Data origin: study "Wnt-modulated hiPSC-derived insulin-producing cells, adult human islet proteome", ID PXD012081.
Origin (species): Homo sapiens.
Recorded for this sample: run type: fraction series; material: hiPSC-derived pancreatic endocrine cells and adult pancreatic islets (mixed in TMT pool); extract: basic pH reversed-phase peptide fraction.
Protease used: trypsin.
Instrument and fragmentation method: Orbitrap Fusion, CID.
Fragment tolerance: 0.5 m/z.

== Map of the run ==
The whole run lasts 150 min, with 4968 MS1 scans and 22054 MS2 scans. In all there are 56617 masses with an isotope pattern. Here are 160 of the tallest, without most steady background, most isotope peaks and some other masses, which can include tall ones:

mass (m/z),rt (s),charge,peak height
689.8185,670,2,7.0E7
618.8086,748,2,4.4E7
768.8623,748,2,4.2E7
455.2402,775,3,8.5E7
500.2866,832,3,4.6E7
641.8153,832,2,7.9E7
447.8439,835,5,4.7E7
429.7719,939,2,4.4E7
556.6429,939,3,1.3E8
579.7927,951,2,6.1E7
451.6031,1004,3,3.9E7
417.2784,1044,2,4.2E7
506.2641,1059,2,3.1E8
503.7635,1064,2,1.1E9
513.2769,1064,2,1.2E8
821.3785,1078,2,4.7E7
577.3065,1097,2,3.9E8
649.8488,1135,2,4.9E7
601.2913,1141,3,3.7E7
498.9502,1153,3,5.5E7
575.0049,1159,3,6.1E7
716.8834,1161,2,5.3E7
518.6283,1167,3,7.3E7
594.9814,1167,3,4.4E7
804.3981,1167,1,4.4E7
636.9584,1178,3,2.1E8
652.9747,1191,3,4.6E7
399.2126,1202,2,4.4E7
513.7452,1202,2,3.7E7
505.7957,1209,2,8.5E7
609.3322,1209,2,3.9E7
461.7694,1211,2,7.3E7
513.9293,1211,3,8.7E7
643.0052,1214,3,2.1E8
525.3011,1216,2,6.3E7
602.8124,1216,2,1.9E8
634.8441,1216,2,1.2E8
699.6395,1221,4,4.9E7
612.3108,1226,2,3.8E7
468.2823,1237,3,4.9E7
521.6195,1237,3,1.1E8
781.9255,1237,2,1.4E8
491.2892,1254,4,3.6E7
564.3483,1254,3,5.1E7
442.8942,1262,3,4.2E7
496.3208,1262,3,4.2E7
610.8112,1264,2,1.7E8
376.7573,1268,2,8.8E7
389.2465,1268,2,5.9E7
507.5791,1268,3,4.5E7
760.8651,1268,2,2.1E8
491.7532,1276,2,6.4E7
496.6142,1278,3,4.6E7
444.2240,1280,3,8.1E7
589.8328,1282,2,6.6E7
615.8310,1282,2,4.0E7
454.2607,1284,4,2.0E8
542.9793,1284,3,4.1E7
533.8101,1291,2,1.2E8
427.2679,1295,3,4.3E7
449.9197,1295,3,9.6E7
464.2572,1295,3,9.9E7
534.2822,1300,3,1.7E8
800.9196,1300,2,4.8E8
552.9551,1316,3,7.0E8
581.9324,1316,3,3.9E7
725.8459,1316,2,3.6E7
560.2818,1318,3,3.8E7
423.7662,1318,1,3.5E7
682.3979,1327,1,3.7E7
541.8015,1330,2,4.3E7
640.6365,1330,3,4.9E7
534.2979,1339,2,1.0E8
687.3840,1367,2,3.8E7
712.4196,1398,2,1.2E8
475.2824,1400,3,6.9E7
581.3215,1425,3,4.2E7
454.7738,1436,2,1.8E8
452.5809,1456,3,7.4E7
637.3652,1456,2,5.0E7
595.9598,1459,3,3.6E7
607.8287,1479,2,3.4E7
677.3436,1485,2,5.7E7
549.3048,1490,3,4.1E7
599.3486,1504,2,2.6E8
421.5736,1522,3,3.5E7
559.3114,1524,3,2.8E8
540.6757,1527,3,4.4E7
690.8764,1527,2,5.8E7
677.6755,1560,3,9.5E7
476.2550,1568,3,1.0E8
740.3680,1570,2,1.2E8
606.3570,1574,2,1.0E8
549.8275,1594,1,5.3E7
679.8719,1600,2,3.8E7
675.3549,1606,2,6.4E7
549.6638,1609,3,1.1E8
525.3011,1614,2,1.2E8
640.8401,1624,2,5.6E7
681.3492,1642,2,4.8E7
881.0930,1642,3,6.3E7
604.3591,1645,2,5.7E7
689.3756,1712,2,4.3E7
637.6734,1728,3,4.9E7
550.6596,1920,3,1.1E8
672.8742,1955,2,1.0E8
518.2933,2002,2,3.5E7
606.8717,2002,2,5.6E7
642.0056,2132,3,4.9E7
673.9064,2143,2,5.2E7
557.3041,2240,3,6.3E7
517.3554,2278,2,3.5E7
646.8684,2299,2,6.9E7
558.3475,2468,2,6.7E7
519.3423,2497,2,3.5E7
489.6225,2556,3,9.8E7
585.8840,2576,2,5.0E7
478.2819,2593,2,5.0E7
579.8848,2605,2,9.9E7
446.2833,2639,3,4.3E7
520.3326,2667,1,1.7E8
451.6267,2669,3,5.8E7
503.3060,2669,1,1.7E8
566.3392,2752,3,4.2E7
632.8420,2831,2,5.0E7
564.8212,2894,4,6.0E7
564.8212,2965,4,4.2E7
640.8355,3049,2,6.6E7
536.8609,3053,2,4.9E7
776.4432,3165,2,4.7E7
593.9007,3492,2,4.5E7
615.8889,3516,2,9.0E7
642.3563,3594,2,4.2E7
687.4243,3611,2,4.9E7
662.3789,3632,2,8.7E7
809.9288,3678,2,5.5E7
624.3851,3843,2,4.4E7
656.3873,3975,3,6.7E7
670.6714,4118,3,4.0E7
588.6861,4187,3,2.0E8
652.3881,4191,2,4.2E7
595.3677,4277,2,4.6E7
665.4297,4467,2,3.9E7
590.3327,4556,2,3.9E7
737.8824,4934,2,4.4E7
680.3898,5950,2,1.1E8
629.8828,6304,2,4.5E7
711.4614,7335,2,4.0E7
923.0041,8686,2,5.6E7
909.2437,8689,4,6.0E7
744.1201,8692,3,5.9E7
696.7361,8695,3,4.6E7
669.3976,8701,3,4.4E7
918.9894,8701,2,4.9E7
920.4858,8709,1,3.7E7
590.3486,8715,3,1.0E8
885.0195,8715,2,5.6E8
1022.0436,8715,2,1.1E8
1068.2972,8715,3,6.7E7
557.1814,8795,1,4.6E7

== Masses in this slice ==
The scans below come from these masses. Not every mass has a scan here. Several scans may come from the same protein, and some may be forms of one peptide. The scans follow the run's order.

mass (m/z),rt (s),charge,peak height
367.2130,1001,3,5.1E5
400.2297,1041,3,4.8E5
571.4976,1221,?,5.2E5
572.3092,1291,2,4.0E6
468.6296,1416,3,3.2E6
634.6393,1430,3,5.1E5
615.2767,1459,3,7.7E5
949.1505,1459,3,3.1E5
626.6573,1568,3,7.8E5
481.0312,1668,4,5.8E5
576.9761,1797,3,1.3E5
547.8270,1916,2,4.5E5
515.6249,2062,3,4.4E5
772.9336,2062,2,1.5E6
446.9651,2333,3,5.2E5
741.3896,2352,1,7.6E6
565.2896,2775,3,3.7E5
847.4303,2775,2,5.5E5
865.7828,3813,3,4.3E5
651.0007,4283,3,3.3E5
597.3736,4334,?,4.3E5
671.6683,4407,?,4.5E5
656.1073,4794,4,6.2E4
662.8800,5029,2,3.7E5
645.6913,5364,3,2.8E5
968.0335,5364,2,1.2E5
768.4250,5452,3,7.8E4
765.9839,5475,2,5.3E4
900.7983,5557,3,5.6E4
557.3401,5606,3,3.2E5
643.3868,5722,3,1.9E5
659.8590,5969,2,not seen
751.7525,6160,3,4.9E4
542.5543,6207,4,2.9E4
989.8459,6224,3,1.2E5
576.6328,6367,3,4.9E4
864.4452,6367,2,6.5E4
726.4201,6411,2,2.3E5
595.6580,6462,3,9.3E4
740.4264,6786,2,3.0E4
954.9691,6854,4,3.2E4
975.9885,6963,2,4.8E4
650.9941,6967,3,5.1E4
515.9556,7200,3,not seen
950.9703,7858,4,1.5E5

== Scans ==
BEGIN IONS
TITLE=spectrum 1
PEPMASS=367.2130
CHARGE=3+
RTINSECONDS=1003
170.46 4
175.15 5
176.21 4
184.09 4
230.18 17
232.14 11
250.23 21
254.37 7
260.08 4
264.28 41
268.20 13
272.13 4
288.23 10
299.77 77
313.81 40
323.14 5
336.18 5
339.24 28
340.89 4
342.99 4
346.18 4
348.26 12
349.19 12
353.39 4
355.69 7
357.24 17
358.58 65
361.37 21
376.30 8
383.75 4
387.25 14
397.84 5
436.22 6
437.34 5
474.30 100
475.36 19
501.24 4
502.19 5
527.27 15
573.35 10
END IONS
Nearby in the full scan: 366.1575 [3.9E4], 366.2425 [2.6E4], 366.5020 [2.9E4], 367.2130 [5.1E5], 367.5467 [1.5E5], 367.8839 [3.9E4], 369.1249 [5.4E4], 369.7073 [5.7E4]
Plausible peptides: {"(tmt)-HC(cam)VSVLR": "99%"}
Protein: Lethal(2) giant larvae protein homolog 1 (LLGL1, Q15334)
Assignments: 175.15 y1; 288.23 y2; 387.25 y3; 474.30 y4; 573.35 y5; 184.09 b1 2+; 527.27 b2; 264.28 b2 2+; 313.81 b3 2+; 357.24 b4 2+; 348.26 b4-H2O 2+; 339.24 a1; 361.37 parent-H2O 3+; 475.36 y4 13C

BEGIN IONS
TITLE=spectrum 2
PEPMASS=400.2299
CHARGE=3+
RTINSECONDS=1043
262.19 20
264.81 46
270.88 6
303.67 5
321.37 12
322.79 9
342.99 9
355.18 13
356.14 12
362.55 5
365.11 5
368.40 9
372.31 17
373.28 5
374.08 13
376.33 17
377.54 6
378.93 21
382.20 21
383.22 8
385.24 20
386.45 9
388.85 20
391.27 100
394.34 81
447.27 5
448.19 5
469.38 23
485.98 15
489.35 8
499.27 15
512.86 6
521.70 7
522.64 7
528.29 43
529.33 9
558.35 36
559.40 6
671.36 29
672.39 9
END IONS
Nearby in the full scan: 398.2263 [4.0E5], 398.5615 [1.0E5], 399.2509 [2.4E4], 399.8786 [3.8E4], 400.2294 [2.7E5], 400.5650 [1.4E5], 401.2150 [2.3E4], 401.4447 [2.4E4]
Plausible peptides: {"(tmt)-LSQLHESR": "99%"}
Protein: Epidermal growth factor receptor substrate 15-like 1 (EPS15L1, Q9UBC2)
Assignments: 262.19 y2; 391.27 y3; 528.29 y4; 264.81 y4 2+; 321.37 y5 2+; 385.24 y6 2+; 558.35 b3; 671.36 b4; 469.38 b6 2+; 512.86 b7 2+; 394.34 parent-H2O 3+; 529.33 y4 13C; 559.40 b3 13C; 672.39 b4 13C

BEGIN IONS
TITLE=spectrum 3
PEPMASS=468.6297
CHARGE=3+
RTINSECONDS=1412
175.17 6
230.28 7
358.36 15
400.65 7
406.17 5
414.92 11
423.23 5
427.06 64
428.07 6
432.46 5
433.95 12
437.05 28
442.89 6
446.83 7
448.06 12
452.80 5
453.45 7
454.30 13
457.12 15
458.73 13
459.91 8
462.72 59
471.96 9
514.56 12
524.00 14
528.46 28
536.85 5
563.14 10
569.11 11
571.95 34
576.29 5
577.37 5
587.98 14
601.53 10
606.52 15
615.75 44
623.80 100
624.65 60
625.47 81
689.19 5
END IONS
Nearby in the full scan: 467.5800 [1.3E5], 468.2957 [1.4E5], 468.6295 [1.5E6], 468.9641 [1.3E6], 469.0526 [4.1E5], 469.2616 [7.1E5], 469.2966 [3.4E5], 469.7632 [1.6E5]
Plausible peptides: {"(tmt)-QK(tmt)LNLSSR": "99%"}
Protein: Myosin-10 (MYH10, P35580)
Assignments: 175.17 y1; 576.29 y5; 524.00 y7 2+; 414.92 b3 2+; 471.96 b4 2+; 528.46 b5 2+; 571.95 b6 2+; 615.75 b7 2+; 563.14 b6-H2O 2+; 606.52 b7-H2O 2+; 358.36 b1 or b2 2+; 462.72 parent-H2O 3+

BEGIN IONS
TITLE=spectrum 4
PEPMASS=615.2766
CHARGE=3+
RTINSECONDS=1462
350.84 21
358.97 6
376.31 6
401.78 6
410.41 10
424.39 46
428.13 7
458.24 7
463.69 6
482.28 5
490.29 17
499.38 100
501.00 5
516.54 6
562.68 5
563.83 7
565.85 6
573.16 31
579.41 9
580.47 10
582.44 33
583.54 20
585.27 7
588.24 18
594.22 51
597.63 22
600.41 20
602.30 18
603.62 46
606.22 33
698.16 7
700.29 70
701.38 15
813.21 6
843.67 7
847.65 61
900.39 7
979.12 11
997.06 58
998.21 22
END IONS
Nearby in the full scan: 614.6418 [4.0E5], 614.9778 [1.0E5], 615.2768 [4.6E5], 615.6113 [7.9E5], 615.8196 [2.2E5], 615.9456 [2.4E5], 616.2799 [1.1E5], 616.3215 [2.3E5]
Plausible peptides: {"(tmt)-EVNQFPSDSEC(cam)M(ox)R": "99%"}
Protein: Ankyrin repeat domain-containing protein 17 (ANKRD17, O75179)
Assignments: 482.28 y3; 698.16 y5; 813.21 y6; 900.39 y7; 997.06 y8; 499.38 y8 2+; 573.16 y9 2+; 358.97 b1; 458.24 b2; 700.29 b4; 350.84 b4 2+; 424.39 b5 2+; 516.54 b7 2+; 490.29 y8-H2O 2+; 563.83 y9-H2O 2+; 463.69 b6-H2O 2+; 701.38 b4 13C; 998.21 y8 13C

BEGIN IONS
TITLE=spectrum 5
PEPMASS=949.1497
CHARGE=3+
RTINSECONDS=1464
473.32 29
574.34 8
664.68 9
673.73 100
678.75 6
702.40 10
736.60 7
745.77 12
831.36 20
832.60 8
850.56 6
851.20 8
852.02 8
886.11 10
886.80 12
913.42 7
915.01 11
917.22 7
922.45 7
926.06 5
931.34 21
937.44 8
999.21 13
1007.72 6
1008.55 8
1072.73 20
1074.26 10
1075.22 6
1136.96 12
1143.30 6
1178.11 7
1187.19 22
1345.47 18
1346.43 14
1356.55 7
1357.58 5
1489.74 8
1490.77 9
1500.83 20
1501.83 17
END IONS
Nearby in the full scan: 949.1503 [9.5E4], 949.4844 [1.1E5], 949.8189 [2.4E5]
Plausible peptides: {"(tmt)-ANRTEENVSDGSPNAGSVEQTPK(tmt)": "90%"}
Protein: Cyclin-dependent kinase inhibitor 1B (CDKN1B, P46527)
Assignments: 473.32 y2; 574.34 y3; 702.40 y4; 831.36 y5; 1356.55 y11; 678.75 y11 2+; 1500.83 y13; 852.02 y15 2+; 1345.47 b10; 673.73 b10 2+; 1489.74 b12; 745.77 b12 2+; 851.20 b14 2+; 886.80 b15 2+; 915.01 b16 2+; 1072.73 b19 2+; 1136.96 b20 2+; 1187.19 b21 2+; 999.21 b18-H2O 2+; 1178.11 b21-H2O 2+; 1346.43 b10 13C; 1357.58 y11 13C; 1490.77 b12 13C; 1501.83 y13 13C

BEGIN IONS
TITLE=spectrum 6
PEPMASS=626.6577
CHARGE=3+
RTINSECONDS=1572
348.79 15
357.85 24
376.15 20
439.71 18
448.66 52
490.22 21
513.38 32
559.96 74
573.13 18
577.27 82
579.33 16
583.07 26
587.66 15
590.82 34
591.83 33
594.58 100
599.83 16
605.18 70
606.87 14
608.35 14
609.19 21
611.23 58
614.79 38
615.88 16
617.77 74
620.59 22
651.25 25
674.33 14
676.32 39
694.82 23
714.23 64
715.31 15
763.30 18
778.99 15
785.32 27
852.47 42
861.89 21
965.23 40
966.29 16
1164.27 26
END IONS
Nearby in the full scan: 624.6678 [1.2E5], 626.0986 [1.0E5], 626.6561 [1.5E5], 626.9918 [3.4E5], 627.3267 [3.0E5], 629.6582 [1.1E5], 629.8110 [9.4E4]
Plausible peptides: {"(tmt)-LVAYSSDQAHSSVER": "99%"}
Protein: Aromatic-L-amino-acid decarboxylase (DDC, P20711)
Assignments: 490.22 y4; 577.27 y5; 714.23 y6; 357.85 y6 2+; 785.32 y7; 513.38 b3; 676.32 b4; 763.30 b5; 583.07 b9 2+; 651.25 b10 2+; 694.82 b11 2+; 852.47 b14 2+; 674.33 y12-H2O 2+; 778.99 b13-H2O 2+; 620.59 parent-H2O 3+; 715.31 y6 13C

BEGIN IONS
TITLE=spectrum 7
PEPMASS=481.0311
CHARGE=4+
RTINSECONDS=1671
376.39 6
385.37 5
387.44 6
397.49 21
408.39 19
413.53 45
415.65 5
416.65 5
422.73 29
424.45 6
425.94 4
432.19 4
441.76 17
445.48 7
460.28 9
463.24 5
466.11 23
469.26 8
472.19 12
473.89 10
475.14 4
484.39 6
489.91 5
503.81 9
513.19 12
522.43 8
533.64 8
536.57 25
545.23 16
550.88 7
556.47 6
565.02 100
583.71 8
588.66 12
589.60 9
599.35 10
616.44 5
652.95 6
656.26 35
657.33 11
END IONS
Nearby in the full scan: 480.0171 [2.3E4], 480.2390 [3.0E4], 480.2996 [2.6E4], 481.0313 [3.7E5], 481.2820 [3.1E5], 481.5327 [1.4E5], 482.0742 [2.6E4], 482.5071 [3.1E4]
Plausible peptides: {"(tmt)-GK(tmt)EGQLGHGDVLPR": "99%"}
Protein: Alsin (ALS2, Q96Q42)
Assignments: 385.37 y3; 484.39 y4; 599.35 y5; 656.26 y6; 397.49 y7 2+; 536.57 b6 2+; 565.02 b7 2+; 616.44 a2; 657.33 y6 13C

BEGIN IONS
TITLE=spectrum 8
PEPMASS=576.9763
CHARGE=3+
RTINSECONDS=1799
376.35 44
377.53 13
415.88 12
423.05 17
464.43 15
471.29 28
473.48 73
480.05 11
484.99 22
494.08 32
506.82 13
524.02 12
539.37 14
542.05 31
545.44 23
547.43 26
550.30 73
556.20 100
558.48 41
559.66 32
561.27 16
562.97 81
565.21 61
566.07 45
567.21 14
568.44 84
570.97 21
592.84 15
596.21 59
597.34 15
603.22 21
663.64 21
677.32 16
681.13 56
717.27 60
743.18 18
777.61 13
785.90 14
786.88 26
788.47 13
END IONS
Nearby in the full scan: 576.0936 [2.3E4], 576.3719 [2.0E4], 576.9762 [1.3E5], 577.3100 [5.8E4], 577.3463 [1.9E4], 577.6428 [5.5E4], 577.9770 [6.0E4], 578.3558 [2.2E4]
Plausible peptides: {"(tmt)-HVFSANTM(ox)GYK(tmt)": "99%"}
Protein: E3 SUMO-protein ligase ZNF451 (ZNF451, Q9Y4E5)
Assignments: 376.35 y1; 539.37 y2; 596.21 y3; 743.18 y4; 494.08 b7 2+; 677.32 b10 2+; 558.48 y8 2+ or b8-H2O 2+; 570.97 parent-H2O 3+; 377.53 y1 13C; 597.34 y3 13C

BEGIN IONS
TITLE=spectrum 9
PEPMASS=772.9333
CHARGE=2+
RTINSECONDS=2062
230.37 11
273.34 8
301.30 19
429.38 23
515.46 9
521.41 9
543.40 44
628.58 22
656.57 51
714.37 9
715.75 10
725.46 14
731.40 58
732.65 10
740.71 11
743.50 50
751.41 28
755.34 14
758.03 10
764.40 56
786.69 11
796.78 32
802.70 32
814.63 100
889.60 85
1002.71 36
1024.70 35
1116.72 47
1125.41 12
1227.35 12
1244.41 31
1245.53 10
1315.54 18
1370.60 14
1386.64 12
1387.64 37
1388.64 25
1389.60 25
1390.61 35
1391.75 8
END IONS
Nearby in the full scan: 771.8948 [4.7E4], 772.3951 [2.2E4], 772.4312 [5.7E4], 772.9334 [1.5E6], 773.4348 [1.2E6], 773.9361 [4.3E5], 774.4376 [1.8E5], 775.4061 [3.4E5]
Plausible peptides: {"(tmt)-AQNLSAPITSASR": "99%"}
Protein: Alpha-tubulin N-acetyltransferase 1 (ATAT1, Q5SQI0)
Assignments: 521.41 y5; 731.40 y7; 802.70 y8; 889.60 y9; 1002.71 y10; 1116.72 y11; 301.30 b1; 429.38 b2; 543.40 b3; 656.57 b4; 743.50 b5; 814.63 b6; 1024.70 b8; 725.46 b5-H2O; 273.34 a1; 515.46 a3; 628.58 a4; 764.40 parent-H2O 2+

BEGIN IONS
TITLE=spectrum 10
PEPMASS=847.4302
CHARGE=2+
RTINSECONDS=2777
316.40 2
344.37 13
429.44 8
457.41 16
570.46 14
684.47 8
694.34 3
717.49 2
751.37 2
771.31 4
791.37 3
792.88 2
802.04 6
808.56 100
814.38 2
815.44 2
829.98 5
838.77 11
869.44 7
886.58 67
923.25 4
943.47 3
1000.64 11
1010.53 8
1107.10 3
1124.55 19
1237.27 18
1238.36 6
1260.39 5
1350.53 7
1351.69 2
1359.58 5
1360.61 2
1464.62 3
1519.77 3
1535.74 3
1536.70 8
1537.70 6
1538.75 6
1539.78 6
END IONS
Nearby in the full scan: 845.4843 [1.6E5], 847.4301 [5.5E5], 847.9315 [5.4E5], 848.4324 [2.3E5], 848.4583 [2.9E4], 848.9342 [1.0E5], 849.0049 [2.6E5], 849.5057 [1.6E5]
Plausible peptides: {"(tmt)-NIINSDGGPYVC(cam)R": "99%"}
Protein: Neural cell adhesion molecule 2 (NCAM2, O15394)
Assignments: 694.34 y5; 751.37 y6; 808.56 y7; 1010.53 y9; 1124.55 y10; 1350.53 y12; 344.37 b1; 457.41 b2; 570.46 b3; 684.47 b4; 886.58 b6; 943.47 b7; 1000.64 b8; 1359.58 b11; 1519.77 b12; 791.37 y7-NH3; 869.44 b6-NH3; 316.40 a1; 429.44 a2; 838.77 parent-H2O 2+; 1351.69 y12 13C; 1360.61 b11 13C

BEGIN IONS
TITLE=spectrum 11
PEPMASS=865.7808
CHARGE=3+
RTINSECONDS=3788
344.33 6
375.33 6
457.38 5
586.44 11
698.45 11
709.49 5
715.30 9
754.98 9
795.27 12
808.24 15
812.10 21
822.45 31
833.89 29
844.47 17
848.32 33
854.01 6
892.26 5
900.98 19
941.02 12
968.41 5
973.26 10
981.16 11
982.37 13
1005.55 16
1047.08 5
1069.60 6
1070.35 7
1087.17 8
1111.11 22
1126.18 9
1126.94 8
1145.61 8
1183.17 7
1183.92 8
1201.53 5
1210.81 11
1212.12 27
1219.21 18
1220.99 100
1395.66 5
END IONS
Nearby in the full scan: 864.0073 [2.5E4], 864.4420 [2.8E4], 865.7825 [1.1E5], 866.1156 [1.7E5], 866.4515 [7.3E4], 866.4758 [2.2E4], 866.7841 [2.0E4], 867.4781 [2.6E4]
Plausible peptides: {"(tmt)-NLEEEENLGK(tmt)GEYQESLR": "99%"}
Protein: Nestin (NES, P48681)
Assignments: 375.33 y3; 795.27 y6; 981.16 y8; 1395.66 y10; 698.45 y10 2+; 754.98 y11 2+; 812.10 y12 2+; 941.02 y14 2+; 1005.55 y15 2+; 344.33 b1; 457.38 b2; 586.44 b3; 715.30 b4; 844.47 b5; 973.26 b6; 1087.17 b7; 808.24 b10 2+; 900.98 b12 2+; 982.37 b13 2+; 1111.11 b15 2+; 1210.81 b17 2+; 1145.61 b16-H2O 2+

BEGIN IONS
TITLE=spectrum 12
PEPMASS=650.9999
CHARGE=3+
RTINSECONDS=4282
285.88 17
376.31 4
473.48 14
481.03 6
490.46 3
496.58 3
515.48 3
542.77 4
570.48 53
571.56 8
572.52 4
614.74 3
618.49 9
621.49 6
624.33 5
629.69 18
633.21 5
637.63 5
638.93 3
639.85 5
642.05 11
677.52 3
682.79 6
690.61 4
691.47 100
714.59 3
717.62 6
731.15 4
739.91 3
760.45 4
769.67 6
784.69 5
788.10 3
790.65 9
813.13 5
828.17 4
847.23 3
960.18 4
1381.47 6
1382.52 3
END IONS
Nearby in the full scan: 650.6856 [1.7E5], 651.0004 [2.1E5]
Plausible peptides: {"(tmt)-TPSC(cam)GDIC(cam)NFPPK(tmt)": "99%"}
Protein: C4b-binding protein alpha chain (C4BPA, P04003)
Assignments: 376.31 y1; 473.48 y2; 570.48 y3; 285.88 y3 2+; 717.62 y4; 496.58 y6 2+; 638.93 y9 2+; 515.48 b3; 481.03 b7 2+; 691.47 b10 2+; 739.91 b11 2+; 731.15 b11-H2O 2+; 571.56 y3 13C

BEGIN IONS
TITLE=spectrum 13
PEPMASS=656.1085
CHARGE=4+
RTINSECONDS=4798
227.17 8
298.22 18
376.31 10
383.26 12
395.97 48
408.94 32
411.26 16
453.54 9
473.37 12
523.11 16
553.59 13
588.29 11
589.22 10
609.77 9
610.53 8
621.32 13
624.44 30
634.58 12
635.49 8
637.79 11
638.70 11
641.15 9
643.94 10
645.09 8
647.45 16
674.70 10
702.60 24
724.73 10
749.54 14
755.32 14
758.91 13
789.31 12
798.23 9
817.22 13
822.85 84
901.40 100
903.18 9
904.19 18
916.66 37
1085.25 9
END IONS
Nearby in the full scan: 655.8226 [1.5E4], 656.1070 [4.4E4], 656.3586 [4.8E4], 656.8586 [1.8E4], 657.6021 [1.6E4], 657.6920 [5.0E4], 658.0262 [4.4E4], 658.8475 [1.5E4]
Plausible peptides: {"(tmt)-EERGDEVMVELAEN(deam)GK(tmt)K(tmt)": "98%"}
Protein: Myosin-10 (MYH10, P35580)
Assignments: 376.31 y1; 395.97 y3 2+; 453.54 y4 2+; 674.70 y8 2+; 789.31 y10 2+; 641.15 y13 3+; 755.32 y16 3+; 408.94 b5 2+; 473.37 b6 2+; 523.11 b7 2+; 588.29 b8 2+; 637.79 b9 2+; 702.60 b10 2+; 758.91 b11 2+; 916.66 b14 2+

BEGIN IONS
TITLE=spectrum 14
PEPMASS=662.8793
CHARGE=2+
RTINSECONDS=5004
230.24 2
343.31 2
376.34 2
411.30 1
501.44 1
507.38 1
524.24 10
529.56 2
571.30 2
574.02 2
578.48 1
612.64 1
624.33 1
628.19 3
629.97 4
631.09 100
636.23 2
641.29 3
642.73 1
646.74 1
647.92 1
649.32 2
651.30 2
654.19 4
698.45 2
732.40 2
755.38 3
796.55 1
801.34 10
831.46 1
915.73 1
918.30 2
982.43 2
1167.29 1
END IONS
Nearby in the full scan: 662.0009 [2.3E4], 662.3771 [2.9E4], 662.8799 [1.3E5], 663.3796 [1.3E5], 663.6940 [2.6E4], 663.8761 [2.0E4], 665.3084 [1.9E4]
Plausible peptides: {"(tmt)-LWM(ox)AAMK(tmt)": "90%"}
Protein: Glutathione S-transferase omega-1 (GSTO1, P78417)
Assignments: 376.34 y1; 507.38 y2; 982.43 y6; 343.31 b1; 529.56 b2; 801.34 b5-NH3; 654.19 parent-H2O 2+

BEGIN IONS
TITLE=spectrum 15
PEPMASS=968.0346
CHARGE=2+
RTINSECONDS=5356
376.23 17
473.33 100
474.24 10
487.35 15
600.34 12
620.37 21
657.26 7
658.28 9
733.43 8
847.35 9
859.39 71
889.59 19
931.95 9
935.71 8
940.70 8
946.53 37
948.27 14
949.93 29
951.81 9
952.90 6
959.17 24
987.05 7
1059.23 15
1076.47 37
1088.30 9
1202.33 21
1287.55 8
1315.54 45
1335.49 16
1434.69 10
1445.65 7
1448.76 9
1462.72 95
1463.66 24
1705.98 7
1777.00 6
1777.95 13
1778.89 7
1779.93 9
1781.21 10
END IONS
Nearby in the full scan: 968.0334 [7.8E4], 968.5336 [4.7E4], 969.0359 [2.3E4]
Plausible peptides: {"(tmt)-EQLGSDQTNLFPK(tmt)": "99%"}
Protein: Late secretory pathway protein AVL9 homolog (AVL9, Q8NBF6)
Assignments: 376.23 y1; 473.33 y2; 620.37 y3; 733.43 y4; 847.35 y5; 948.27 y6; 1076.47 y7; 1335.49 y10; 1448.76 y11; 487.35 b2; 600.34 b3; 657.26 b4; 859.39 b6; 1088.30 b8; 1202.33 b9; 1315.54 b10; 1462.72 b11; 1445.65 b11-NH3; 1287.55 a10; 1434.69 a11; 959.17 parent-H2O 2+; 474.24 y2 13C; 1463.66 b11 13C

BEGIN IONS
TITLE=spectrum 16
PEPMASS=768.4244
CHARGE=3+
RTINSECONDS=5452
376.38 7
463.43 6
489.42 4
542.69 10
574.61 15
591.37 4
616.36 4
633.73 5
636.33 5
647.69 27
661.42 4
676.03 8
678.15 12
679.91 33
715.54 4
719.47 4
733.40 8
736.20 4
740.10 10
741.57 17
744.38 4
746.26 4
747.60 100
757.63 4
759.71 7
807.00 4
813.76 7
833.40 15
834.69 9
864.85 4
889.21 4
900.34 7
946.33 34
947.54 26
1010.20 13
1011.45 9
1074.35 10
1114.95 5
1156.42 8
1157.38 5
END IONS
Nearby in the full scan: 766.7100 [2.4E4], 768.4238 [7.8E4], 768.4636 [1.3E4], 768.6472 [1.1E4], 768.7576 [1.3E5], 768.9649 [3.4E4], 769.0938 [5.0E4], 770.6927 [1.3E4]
Plausible peptides: {"(tmt)-NLGFTAIPLHGQM(ox)SQSK(tmt)": "99%"}
Protein: Probable ATP-dependent RNA helicase DDX47 (DDX47, Q9H0S4)
Assignments: 678.15 y4; 1010.20 y7; 574.61 y8 2+; 616.36 y15 3+; 833.40 b6; 946.33 b7; 1156.42 b9; 647.69 b10 2+; 676.03 b11 2+; 740.10 b12 2+; 744.38 b5-H2O; 1157.38 b9 13C

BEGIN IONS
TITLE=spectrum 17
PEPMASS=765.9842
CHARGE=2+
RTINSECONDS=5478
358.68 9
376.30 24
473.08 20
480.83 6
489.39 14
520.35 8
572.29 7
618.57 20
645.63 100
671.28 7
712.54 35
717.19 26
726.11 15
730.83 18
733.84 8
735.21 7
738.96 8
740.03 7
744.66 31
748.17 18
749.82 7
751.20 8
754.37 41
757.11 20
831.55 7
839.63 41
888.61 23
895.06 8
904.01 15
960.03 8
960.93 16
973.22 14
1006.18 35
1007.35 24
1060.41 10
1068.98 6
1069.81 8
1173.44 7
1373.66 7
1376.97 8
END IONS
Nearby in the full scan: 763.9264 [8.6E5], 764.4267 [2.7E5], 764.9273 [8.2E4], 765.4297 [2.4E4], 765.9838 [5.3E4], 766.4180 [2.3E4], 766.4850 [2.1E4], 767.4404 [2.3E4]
Plausible peptides: {"(tmt)-QLTAGTLLQK(tmt)": "90%"}
Protein: E3 SUMO-protein ligase PIAS3 (PIAS3, Q9Y6X2)
Assignments: 376.30 y1; 730.83 y4; 831.55 y5; 888.61 y6; 960.03 y7; 572.29 b3; 712.54 y4-H2O; 757.11 parent-H2O 2+

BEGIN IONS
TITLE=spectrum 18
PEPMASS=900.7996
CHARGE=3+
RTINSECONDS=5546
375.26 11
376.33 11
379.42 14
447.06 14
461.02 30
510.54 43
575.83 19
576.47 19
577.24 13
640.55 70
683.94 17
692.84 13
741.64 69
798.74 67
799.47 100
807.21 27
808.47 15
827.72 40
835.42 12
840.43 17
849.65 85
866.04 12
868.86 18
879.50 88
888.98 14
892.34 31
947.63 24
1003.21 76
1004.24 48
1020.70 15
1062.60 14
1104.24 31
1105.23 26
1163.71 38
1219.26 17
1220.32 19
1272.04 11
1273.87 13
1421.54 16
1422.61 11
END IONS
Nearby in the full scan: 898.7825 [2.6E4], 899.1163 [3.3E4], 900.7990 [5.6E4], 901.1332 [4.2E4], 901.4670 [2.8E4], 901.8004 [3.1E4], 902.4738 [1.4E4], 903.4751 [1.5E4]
Plausible peptides: {"(tmt)-K(tmt)GIYVMESDDTPVTESDLSR": "99%"}
Protein: Calmodulin-regulated spectrin-associated protein 1 (CAMSAP1, Q5T5Y3)
Assignments: 807.21 y7; 1003.21 y9; 1104.24 y10; 1219.26 y11; 1421.54 y13; 379.42 b3 2+; 461.02 b4 2+; 510.54 b5 2+; 575.83 b6 2+; 640.55 b7 2+; 683.94 b8 2+; 741.64 b9 2+; 798.74 b10 2+; 849.65 b11 2+; 947.63 b13 2+; 1062.60 b15 2+; 1163.71 b17 2+; 1220.32 b18 2+; 840.43 b11-H2O 2+; 888.98 b12-H2O 2+ or y8-NH3; 1004.24 y9 13C; 1105.23 y10 13C; 1422.61 y13 13C

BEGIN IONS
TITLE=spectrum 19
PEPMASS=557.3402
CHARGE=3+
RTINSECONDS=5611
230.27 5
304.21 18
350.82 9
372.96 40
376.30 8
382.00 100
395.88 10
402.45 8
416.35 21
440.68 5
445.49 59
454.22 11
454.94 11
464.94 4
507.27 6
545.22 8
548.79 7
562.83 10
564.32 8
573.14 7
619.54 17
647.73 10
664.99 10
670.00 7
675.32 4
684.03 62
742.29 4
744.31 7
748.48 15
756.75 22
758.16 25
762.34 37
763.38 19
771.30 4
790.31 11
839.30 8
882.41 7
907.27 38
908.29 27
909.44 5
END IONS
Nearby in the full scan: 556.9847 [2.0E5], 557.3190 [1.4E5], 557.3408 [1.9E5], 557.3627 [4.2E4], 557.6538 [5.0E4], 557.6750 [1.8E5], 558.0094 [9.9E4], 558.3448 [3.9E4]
Plausible peptides: {"(tmt)-LK(tmt)MPPVLEER": "99%"}
Protein: Small ribosomal subunit protein mS22 (MRPS22, P82650)
Assignments: 304.21 y2; 742.29 y6; 839.30 y7; 350.82 b2 2+; 416.35 b3 2+; 464.94 b4 2+; 562.83 b6 2+; 619.54 b7 2+; 684.03 b8 2+; 748.48 b9 2+

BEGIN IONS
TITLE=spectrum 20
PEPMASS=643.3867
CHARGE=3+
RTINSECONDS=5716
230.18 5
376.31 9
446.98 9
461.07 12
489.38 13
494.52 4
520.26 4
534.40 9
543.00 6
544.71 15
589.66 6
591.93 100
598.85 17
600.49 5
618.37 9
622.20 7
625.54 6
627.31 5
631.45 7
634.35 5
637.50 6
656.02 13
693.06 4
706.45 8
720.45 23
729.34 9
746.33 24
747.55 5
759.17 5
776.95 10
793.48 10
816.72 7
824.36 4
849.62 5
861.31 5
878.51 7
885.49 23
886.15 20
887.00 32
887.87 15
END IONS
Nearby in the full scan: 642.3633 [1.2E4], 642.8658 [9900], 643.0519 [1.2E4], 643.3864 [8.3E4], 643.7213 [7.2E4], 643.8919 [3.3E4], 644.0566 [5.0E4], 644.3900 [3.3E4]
Plausible peptides: {"(tmt)-IK(tmt)GYFDQELK(tmt)": "99%"}
Protein: Large ribosomal subunit protein mL49 (MRPL49, Q13405)
Assignments: 376.31 y1; 489.38 y2; 618.37 y3; 746.33 y4; 861.31 y5; 793.48 y9 2+; 461.07 b4 2+; 534.40 b5 2+; 591.93 b6 2+; 656.02 b7 2+; 720.45 b8 2+; 776.95 b9 2+; 600.49 y3-H2O; 729.34 y4-NH3 or a3; 637.50 parent-H2O 3+

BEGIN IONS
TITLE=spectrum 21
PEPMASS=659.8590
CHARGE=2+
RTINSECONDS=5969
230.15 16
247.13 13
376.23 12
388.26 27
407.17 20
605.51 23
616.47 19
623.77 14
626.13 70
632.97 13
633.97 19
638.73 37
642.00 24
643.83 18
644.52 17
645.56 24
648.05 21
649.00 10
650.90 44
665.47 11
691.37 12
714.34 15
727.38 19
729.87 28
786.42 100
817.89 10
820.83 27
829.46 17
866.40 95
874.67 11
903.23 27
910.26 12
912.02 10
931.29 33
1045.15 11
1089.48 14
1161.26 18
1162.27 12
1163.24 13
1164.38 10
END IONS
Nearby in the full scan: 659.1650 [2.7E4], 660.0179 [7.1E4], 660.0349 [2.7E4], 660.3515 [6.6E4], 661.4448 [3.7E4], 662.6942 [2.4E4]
Plausible peptides: {"(tmt)-WSLWEGGVR": "90%"}
Protein: Arylsulfatase B (ARSB, P15848)
Assignments: 903.23 y8; 616.47 b3; 931.29 b5; 388.26 y4 or a1; 650.90 parent-H2O 2+

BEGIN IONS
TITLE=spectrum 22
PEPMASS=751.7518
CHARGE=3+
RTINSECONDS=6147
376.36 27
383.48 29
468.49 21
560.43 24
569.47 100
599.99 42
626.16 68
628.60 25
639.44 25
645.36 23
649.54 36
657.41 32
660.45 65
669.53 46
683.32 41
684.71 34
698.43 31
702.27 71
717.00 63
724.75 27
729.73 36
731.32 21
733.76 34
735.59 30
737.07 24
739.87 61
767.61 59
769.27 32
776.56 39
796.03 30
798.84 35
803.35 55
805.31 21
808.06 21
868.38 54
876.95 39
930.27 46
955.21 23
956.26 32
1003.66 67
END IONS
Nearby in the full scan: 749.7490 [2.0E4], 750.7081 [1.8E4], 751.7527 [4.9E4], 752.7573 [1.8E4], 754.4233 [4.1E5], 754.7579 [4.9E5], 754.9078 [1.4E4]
Plausible peptides: {"(tmt)-LVAN(deam)HVASDISLTGGSVVQR": "90%"}
Protein: Protein sel-1 homolog 1 (SEL1L, Q9UBV2)
Assignments: 645.36 y6; 702.27 y7; 803.35 y8; 1003.66 y10; 956.26 y19 2+; 383.48 b5 2+; 468.49 b7 2+; 569.47 b9 2+; 626.16 b10 2+; 669.53 b11 2+; 776.56 b13 2+; 876.95 b16 2+; 796.03 b14-H2O 2+

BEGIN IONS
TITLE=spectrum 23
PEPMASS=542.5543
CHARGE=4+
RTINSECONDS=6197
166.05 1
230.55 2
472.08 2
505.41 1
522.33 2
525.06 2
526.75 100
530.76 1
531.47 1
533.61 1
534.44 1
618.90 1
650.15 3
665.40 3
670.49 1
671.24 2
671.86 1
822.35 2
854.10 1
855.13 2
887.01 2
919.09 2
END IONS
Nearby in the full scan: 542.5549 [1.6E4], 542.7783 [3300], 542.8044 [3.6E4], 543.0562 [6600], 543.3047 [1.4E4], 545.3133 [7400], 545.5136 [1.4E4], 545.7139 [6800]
Plausible peptides: {"(tmt)-LK(tmt)EIFM(ox)QVEDERR": "90%"}
Protein: Myosin-10 (MYH10, P35580)
Assignments: 230.55 y3 2+; 919.09 b11 2+; 665.40 b12 3+

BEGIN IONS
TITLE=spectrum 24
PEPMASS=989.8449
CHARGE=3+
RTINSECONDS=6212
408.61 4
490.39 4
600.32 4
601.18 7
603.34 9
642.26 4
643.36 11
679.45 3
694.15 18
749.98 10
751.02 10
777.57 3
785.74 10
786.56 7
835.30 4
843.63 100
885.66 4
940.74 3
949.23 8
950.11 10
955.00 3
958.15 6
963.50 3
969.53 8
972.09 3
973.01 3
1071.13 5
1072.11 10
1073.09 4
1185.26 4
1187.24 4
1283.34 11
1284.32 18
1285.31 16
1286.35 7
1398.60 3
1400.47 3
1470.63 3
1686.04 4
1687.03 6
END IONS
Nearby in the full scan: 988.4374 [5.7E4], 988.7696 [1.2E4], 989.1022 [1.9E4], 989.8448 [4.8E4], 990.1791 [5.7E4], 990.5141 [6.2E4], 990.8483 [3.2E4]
Plausible peptides: {"(tmt)-K(tmt)IDAAQNWLADPN(deam)GGPEGEEQIR": "75%", "(tmt)-K(tmt)IDAAQN(deam)WLADPNGGPEGEEQIR": "5%", "something unlisted": "20%"}
Same sequence; the site is what is uncertain.
Protein: Vinculin (VCL, P18206)
Assignments, taking the likeliest candidate: 1283.34 y12; 642.26 y12 2+; 1398.60 y13; 408.61 b3 2+; 600.32 b7 2+; 749.98 b9 2+; 785.74 b10 2+; 949.23 b13 2+

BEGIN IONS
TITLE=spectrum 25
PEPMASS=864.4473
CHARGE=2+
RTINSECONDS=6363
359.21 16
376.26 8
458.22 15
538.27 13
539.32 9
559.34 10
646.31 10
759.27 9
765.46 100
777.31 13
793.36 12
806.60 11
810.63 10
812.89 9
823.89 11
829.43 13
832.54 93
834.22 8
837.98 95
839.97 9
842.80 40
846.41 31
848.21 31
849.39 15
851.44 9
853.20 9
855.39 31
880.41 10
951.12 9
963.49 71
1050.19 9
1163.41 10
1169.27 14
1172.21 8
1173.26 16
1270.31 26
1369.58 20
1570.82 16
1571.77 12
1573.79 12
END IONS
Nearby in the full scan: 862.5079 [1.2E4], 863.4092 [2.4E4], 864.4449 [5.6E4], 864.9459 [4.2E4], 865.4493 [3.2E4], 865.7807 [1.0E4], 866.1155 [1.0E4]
Plausible peptides: {"(tmt)-EVTSMADSLYNIR": "99%"}
Protein: Calmodulin-regulated spectrin-associated protein 1 (CAMSAP1, Q5T5Y3)
Assignments: 765.46 y6; 880.41 y7; 1169.27 y10; 1270.31 y11; 1369.58 y12; 359.21 b1; 458.22 b2; 559.34 b3; 646.31 b4; 777.31 b5; 848.21 b6; 963.49 b7; 1050.19 b8; 1163.41 b9; 759.27 b5-H2O; 855.39 parent-H2O 2+; 849.39 b6 13C

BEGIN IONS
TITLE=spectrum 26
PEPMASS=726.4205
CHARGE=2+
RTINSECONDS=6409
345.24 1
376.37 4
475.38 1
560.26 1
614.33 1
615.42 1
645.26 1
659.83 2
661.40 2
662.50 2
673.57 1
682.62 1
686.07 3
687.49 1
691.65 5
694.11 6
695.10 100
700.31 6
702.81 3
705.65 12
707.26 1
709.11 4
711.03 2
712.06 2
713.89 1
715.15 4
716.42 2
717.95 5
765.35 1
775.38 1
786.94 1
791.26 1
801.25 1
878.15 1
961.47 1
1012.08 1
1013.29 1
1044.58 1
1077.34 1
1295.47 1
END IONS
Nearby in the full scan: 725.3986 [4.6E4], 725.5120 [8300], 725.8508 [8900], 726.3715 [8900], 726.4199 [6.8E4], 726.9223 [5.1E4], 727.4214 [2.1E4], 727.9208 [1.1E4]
Plausible peptides: {"(tmt)-DM(ox)WLSVVK(tmt)": "70%", "(tmt)-C(cam)ISNSSVVK(tmt)": "10%", "something unlisted": "20%"}
More than one peptide fits the precursor and some of the fragments.
Protein: Monoacylglycerol lipase ABHD6 (ABHD6, Q9BV23), if the peptide is right
Assignments, taking the likeliest candidate: 376.37 y1; 661.40 y4

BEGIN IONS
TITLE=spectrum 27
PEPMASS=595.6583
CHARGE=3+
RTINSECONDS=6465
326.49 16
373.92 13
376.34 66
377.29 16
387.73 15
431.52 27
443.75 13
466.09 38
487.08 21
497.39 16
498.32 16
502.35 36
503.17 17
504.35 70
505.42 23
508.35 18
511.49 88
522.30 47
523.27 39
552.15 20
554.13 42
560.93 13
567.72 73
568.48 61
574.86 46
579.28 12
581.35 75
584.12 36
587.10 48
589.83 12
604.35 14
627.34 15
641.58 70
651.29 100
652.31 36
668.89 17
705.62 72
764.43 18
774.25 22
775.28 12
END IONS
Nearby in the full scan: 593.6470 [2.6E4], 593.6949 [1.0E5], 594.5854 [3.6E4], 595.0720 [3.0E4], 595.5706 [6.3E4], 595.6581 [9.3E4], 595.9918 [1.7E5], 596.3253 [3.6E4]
Plausible peptides: {"(tmt)-MHYISC(cam)IFQK(tmt)": "99%"}
Protein: Ankyrin repeat and MYND domain-containing protein 2 (ANKMY2, Q8IV38)
Assignments: 376.34 y1; 504.35 y2; 651.29 y3; 764.43 y4; 498.32 b2; 774.25 b4; 387.73 b4 2+; 431.52 b5 2+; 511.49 b6 2+; 567.72 b7 2+; 641.58 b8 2+; 705.62 b9 2+; 589.83 parent-H2O 3+; 377.29 y1 13C; 505.42 y2 13C; 652.31 y3 13C; 775.28 b4 13C

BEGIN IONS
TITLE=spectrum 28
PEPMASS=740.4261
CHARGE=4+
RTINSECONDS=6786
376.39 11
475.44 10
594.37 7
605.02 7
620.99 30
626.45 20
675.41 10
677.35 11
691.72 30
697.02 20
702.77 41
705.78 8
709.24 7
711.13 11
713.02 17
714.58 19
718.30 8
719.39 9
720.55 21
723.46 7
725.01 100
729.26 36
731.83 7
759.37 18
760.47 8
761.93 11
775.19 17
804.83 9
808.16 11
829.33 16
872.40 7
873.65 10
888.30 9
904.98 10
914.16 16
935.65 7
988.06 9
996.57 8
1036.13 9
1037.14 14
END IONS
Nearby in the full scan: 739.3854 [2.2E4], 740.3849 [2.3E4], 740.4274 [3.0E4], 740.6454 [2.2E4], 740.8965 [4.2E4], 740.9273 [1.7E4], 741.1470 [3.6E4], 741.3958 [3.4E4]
Plausible peptides: no peptide assigned

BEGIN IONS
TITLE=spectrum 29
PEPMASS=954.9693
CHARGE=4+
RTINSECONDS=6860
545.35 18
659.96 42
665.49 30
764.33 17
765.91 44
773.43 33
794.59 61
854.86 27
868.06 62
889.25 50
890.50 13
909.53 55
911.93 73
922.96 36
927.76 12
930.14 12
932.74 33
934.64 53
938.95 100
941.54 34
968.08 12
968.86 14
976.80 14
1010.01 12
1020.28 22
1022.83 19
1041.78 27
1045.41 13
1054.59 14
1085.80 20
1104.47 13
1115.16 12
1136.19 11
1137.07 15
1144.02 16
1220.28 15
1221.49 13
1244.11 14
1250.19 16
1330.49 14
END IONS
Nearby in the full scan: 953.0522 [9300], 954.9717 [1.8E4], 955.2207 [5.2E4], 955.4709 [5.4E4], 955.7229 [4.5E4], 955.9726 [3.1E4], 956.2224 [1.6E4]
Plausible peptides: {"(tmt)-SLDQTDMHGDSEYNIM(ox)FGPDIC(cam)GPGTK(tmt)K(tmt)": "99%"}
Protein: Calreticulin (CALR, P27797)
Assignments: 1045.41 y6; 659.96 y8 2+; 765.91 y10 2+; 794.59 y11 2+; 868.06 y12 2+; 941.54 y13 2+; 1137.07 y16 2+; 1330.49 y20 2+; 976.80 y22 3+; 545.35 b3; 889.25 b6; 1020.28 b7; 773.43 b12 2+; 854.86 b13 2+; 911.93 b14 2+; 968.86 b15 2+; 1041.78 b16 2+; 1115.16 b17 2+; 1144.02 b18 2+; 1250.19 b20 2+; 665.49 b10 2+ or y14 3+

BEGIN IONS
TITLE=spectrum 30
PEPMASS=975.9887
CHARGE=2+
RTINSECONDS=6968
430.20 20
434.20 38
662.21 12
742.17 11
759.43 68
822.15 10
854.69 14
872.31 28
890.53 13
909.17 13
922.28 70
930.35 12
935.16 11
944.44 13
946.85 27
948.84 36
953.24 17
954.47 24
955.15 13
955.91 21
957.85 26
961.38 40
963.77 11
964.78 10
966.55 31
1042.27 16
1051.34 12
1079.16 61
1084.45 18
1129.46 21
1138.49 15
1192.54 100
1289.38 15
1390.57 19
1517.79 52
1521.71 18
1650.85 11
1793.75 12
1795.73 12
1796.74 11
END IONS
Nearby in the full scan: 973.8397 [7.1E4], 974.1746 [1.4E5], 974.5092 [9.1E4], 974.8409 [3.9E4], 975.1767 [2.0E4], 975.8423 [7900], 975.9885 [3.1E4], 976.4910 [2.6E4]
Plausible peptides: {"(tmt)-AEMTC(cam)SGILPIDQMR": "99%"}
Protein: Large subunit GTPase 1 homolog (LSG1, Q9H089)
Assignments: 434.20 y3; 759.43 y6; 872.31 y7; 1042.27 y9; 1129.46 y10; 1390.57 y12; 1521.71 y13; 1650.85 y14; 430.20 b2; 822.15 b5; 909.17 b6; 1079.16 b8; 1192.54 b9; 1517.79 b12; 742.17 y6-NH3; 1051.34 a8; 662.21 y5 or b4; 1289.38 y11 or b10

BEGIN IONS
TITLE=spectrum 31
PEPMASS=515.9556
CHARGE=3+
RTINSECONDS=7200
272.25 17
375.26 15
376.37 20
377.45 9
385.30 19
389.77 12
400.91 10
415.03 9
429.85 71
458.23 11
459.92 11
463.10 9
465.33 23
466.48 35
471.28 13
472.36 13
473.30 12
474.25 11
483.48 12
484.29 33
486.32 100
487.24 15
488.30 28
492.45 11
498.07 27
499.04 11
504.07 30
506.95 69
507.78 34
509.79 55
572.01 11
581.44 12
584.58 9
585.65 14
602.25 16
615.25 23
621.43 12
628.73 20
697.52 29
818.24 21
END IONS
Plausible peptides: {"(tmt)-QLMSELETLPR": "99%"}
Protein: Coiled-coil domain-containing protein 22 (CCDC22, O60826)
Assignments: 272.25 y2; 385.30 y3; 486.32 y4; 615.25 y5; 471.28 b2; 602.25 b3; 818.24 b5; 466.48 b6 2+; 581.44 b8 2+; 400.91 b5-H2O 2+; 509.79 parent-H2O 3+; 487.24 y4 13C

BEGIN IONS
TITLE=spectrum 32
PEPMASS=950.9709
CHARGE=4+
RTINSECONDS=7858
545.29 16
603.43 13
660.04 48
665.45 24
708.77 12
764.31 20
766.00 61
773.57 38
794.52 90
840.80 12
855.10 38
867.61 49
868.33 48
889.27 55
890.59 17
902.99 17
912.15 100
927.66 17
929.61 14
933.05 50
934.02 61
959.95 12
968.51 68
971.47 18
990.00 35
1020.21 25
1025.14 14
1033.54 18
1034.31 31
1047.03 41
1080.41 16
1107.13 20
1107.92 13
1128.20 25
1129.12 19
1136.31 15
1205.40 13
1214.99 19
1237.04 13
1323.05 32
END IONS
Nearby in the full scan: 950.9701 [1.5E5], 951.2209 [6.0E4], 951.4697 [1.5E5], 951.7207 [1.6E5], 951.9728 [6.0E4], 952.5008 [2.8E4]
Relative to scan 29, this peptide measures about 15.99 Da lighter. Recurring here: that scan's b6, b7, b12 2+, b13 2+, b14 2+, b15 2+, y10 2+ and y11 2+. Shifted by that mass, divided by the ion's charge: scan 29's b18 2+ to 1136.31.
Plausible peptides: {"(tmt)-SLDQTDMHGDSEYNIMFGPDIC(cam)GPGTK(tmt)K(tmt)": "99%"}
Protein: Calreticulin (CALR, P27797)
Assignments: 1205.40 y7; 603.43 y7 2+; 766.00 y10 2+; 794.52 y11 2+; 990.00 y14 2+; 1047.03 y15 2+; 1237.04 y18 2+; 1323.05 y20 2+; 545.29 b3; 889.27 b6; 1020.21 b7; 665.45 b10 2+; 708.77 b11 2+; 773.57 b12 2+; 855.10 b13 2+; 912.15 b14 2+; 968.51 b15 2+; 1034.31 b16 2+; 1136.31 b18 2+; 902.99 b14-H2O 2+; 971.47 y5-NH3 or y22 3+

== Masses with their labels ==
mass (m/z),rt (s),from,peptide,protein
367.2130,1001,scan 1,(tmt)-HC(cam)VSVLR,LLGL1
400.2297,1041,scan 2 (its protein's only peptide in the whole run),(tmt)-LSQLHESR,EPS15L1 (rests on one peptide)
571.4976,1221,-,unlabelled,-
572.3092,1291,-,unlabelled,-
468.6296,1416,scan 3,(tmt)-QK(tmt)LNLSSR,MYH10
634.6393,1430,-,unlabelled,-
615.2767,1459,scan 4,(tmt)-EVNQFPSDSEC(cam)M(ox)R,ANKRD17
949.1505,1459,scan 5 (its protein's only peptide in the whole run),(tmt)-ANRTEENVSDGSPNAGSVEQTPK(tmt),CDKN1B (rests on one peptide)
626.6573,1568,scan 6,(tmt)-LVAYSSDQAHSSVER,DDC
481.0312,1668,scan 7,(tmt)-GK(tmt)EGQLGHGDVLPR,ALS2
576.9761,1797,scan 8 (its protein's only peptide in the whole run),(tmt)-HVFSANTM(ox)GYK(tmt),ZNF451 (rests on one peptide)
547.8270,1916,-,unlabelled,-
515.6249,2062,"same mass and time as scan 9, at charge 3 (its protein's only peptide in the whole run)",(tmt)-AQNLSAPITSASR,ATAT1 (rests on one peptide)
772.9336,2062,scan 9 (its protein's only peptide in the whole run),(tmt)-AQNLSAPITSASR,ATAT1 (rests on one peptide)
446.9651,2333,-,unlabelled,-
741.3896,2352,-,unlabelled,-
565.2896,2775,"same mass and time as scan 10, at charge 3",(tmt)-NIINSDGGPYVC(cam)R,NCAM2
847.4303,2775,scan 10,(tmt)-NIINSDGGPYVC(cam)R,NCAM2
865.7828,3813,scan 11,(tmt)-NLEEEENLGK(tmt)GEYQESLR,NES
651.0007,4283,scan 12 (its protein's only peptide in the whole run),(tmt)-TPSC(cam)GDIC(cam)NFPPK(tmt),C4BPA (rests on one peptide)
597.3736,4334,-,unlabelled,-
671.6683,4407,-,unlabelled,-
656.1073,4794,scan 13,(tmt)-EERGDEVMVELAEN(deam)GK(tmt)K(tmt),MYH10
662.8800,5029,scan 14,(tmt)-LWM(ox)AAMK(tmt),GSTO1
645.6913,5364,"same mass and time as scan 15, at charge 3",(tmt)-EQLGSDQTNLFPK(tmt),AVL9
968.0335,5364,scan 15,(tmt)-EQLGSDQTNLFPK(tmt),AVL9
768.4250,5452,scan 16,(tmt)-NLGFTAIPLHGQM(ox)SQSK(tmt),DDX47
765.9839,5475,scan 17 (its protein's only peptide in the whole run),(tmt)-QLTAGTLLQK(tmt),PIAS3 (rests on one peptide)
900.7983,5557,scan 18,(tmt)-K(tmt)GIYVMESDDTPVTESDLSR,CAMSAP1
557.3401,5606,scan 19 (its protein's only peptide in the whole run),(tmt)-LK(tmt)MPPVLEER,MRPS22 (rests on one peptide)
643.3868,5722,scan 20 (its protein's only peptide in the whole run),(tmt)-IK(tmt)GYFDQELK(tmt),MRPL49 (rests on one peptide)
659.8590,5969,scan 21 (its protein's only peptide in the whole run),(tmt)-WSLWEGGVR,ARSB (rests on one peptide)
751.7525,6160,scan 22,(tmt)-LVAN(deam)HVASDISLTGGSVVQR,SEL1L
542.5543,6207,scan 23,(tmt)-LK(tmt)EIFM(ox)QVEDERR,MYH10
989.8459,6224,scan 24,(tmt)-K(tmt)IDAAQNWLADPN(deam)GGPEGEEQIR (site uncertain),VCL
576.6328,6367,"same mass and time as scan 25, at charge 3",(tmt)-EVTSMADSLYNIR,CAMSAP1
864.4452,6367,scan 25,(tmt)-EVTSMADSLYNIR,CAMSAP1
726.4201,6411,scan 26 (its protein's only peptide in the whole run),(tmt)-DM(ox)WLSVVK(tmt) (uncertain),"ABHD6, if the peptide is right (rests on one peptide)"
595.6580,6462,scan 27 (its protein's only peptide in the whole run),(tmt)-MHYISC(cam)IFQK(tmt),ANKMY2 (rests on one peptide)
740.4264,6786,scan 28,unlabelled,-
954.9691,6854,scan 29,(tmt)-SLDQTDMHGDSEYNIM(ox)FGPDIC(cam)GPGTK(tmt)K(tmt),CALR
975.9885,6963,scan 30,(tmt)-AEMTC(cam)SGILPIDQMR,LSG1
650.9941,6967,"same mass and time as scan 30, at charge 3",(tmt)-AEMTC(cam)SGILPIDQMR,LSG1
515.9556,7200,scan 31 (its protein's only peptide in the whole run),(tmt)-QLMSELETLPR,CCDC22 (rests on one peptide)
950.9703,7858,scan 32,(tmt)-SLDQTDMHGDSEYNIMFGPDIC(cam)GPGTK(tmt)K(tmt),CALR

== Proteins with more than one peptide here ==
- Scans 3, 13 and 23: 3 peptides of Myosin-10 (MYH10, P35580). These scans cover residues 52-68, 1330-1337 and 1851-1863 of its 1976 residues.
- Scans 18 and 25: 2 peptides of Calmodulin-regulated spectrin-associated protein 1 (CAMSAP1, Q5T5Y3). These scans cover residues 117-136 and 275-287 of its 1602 residues.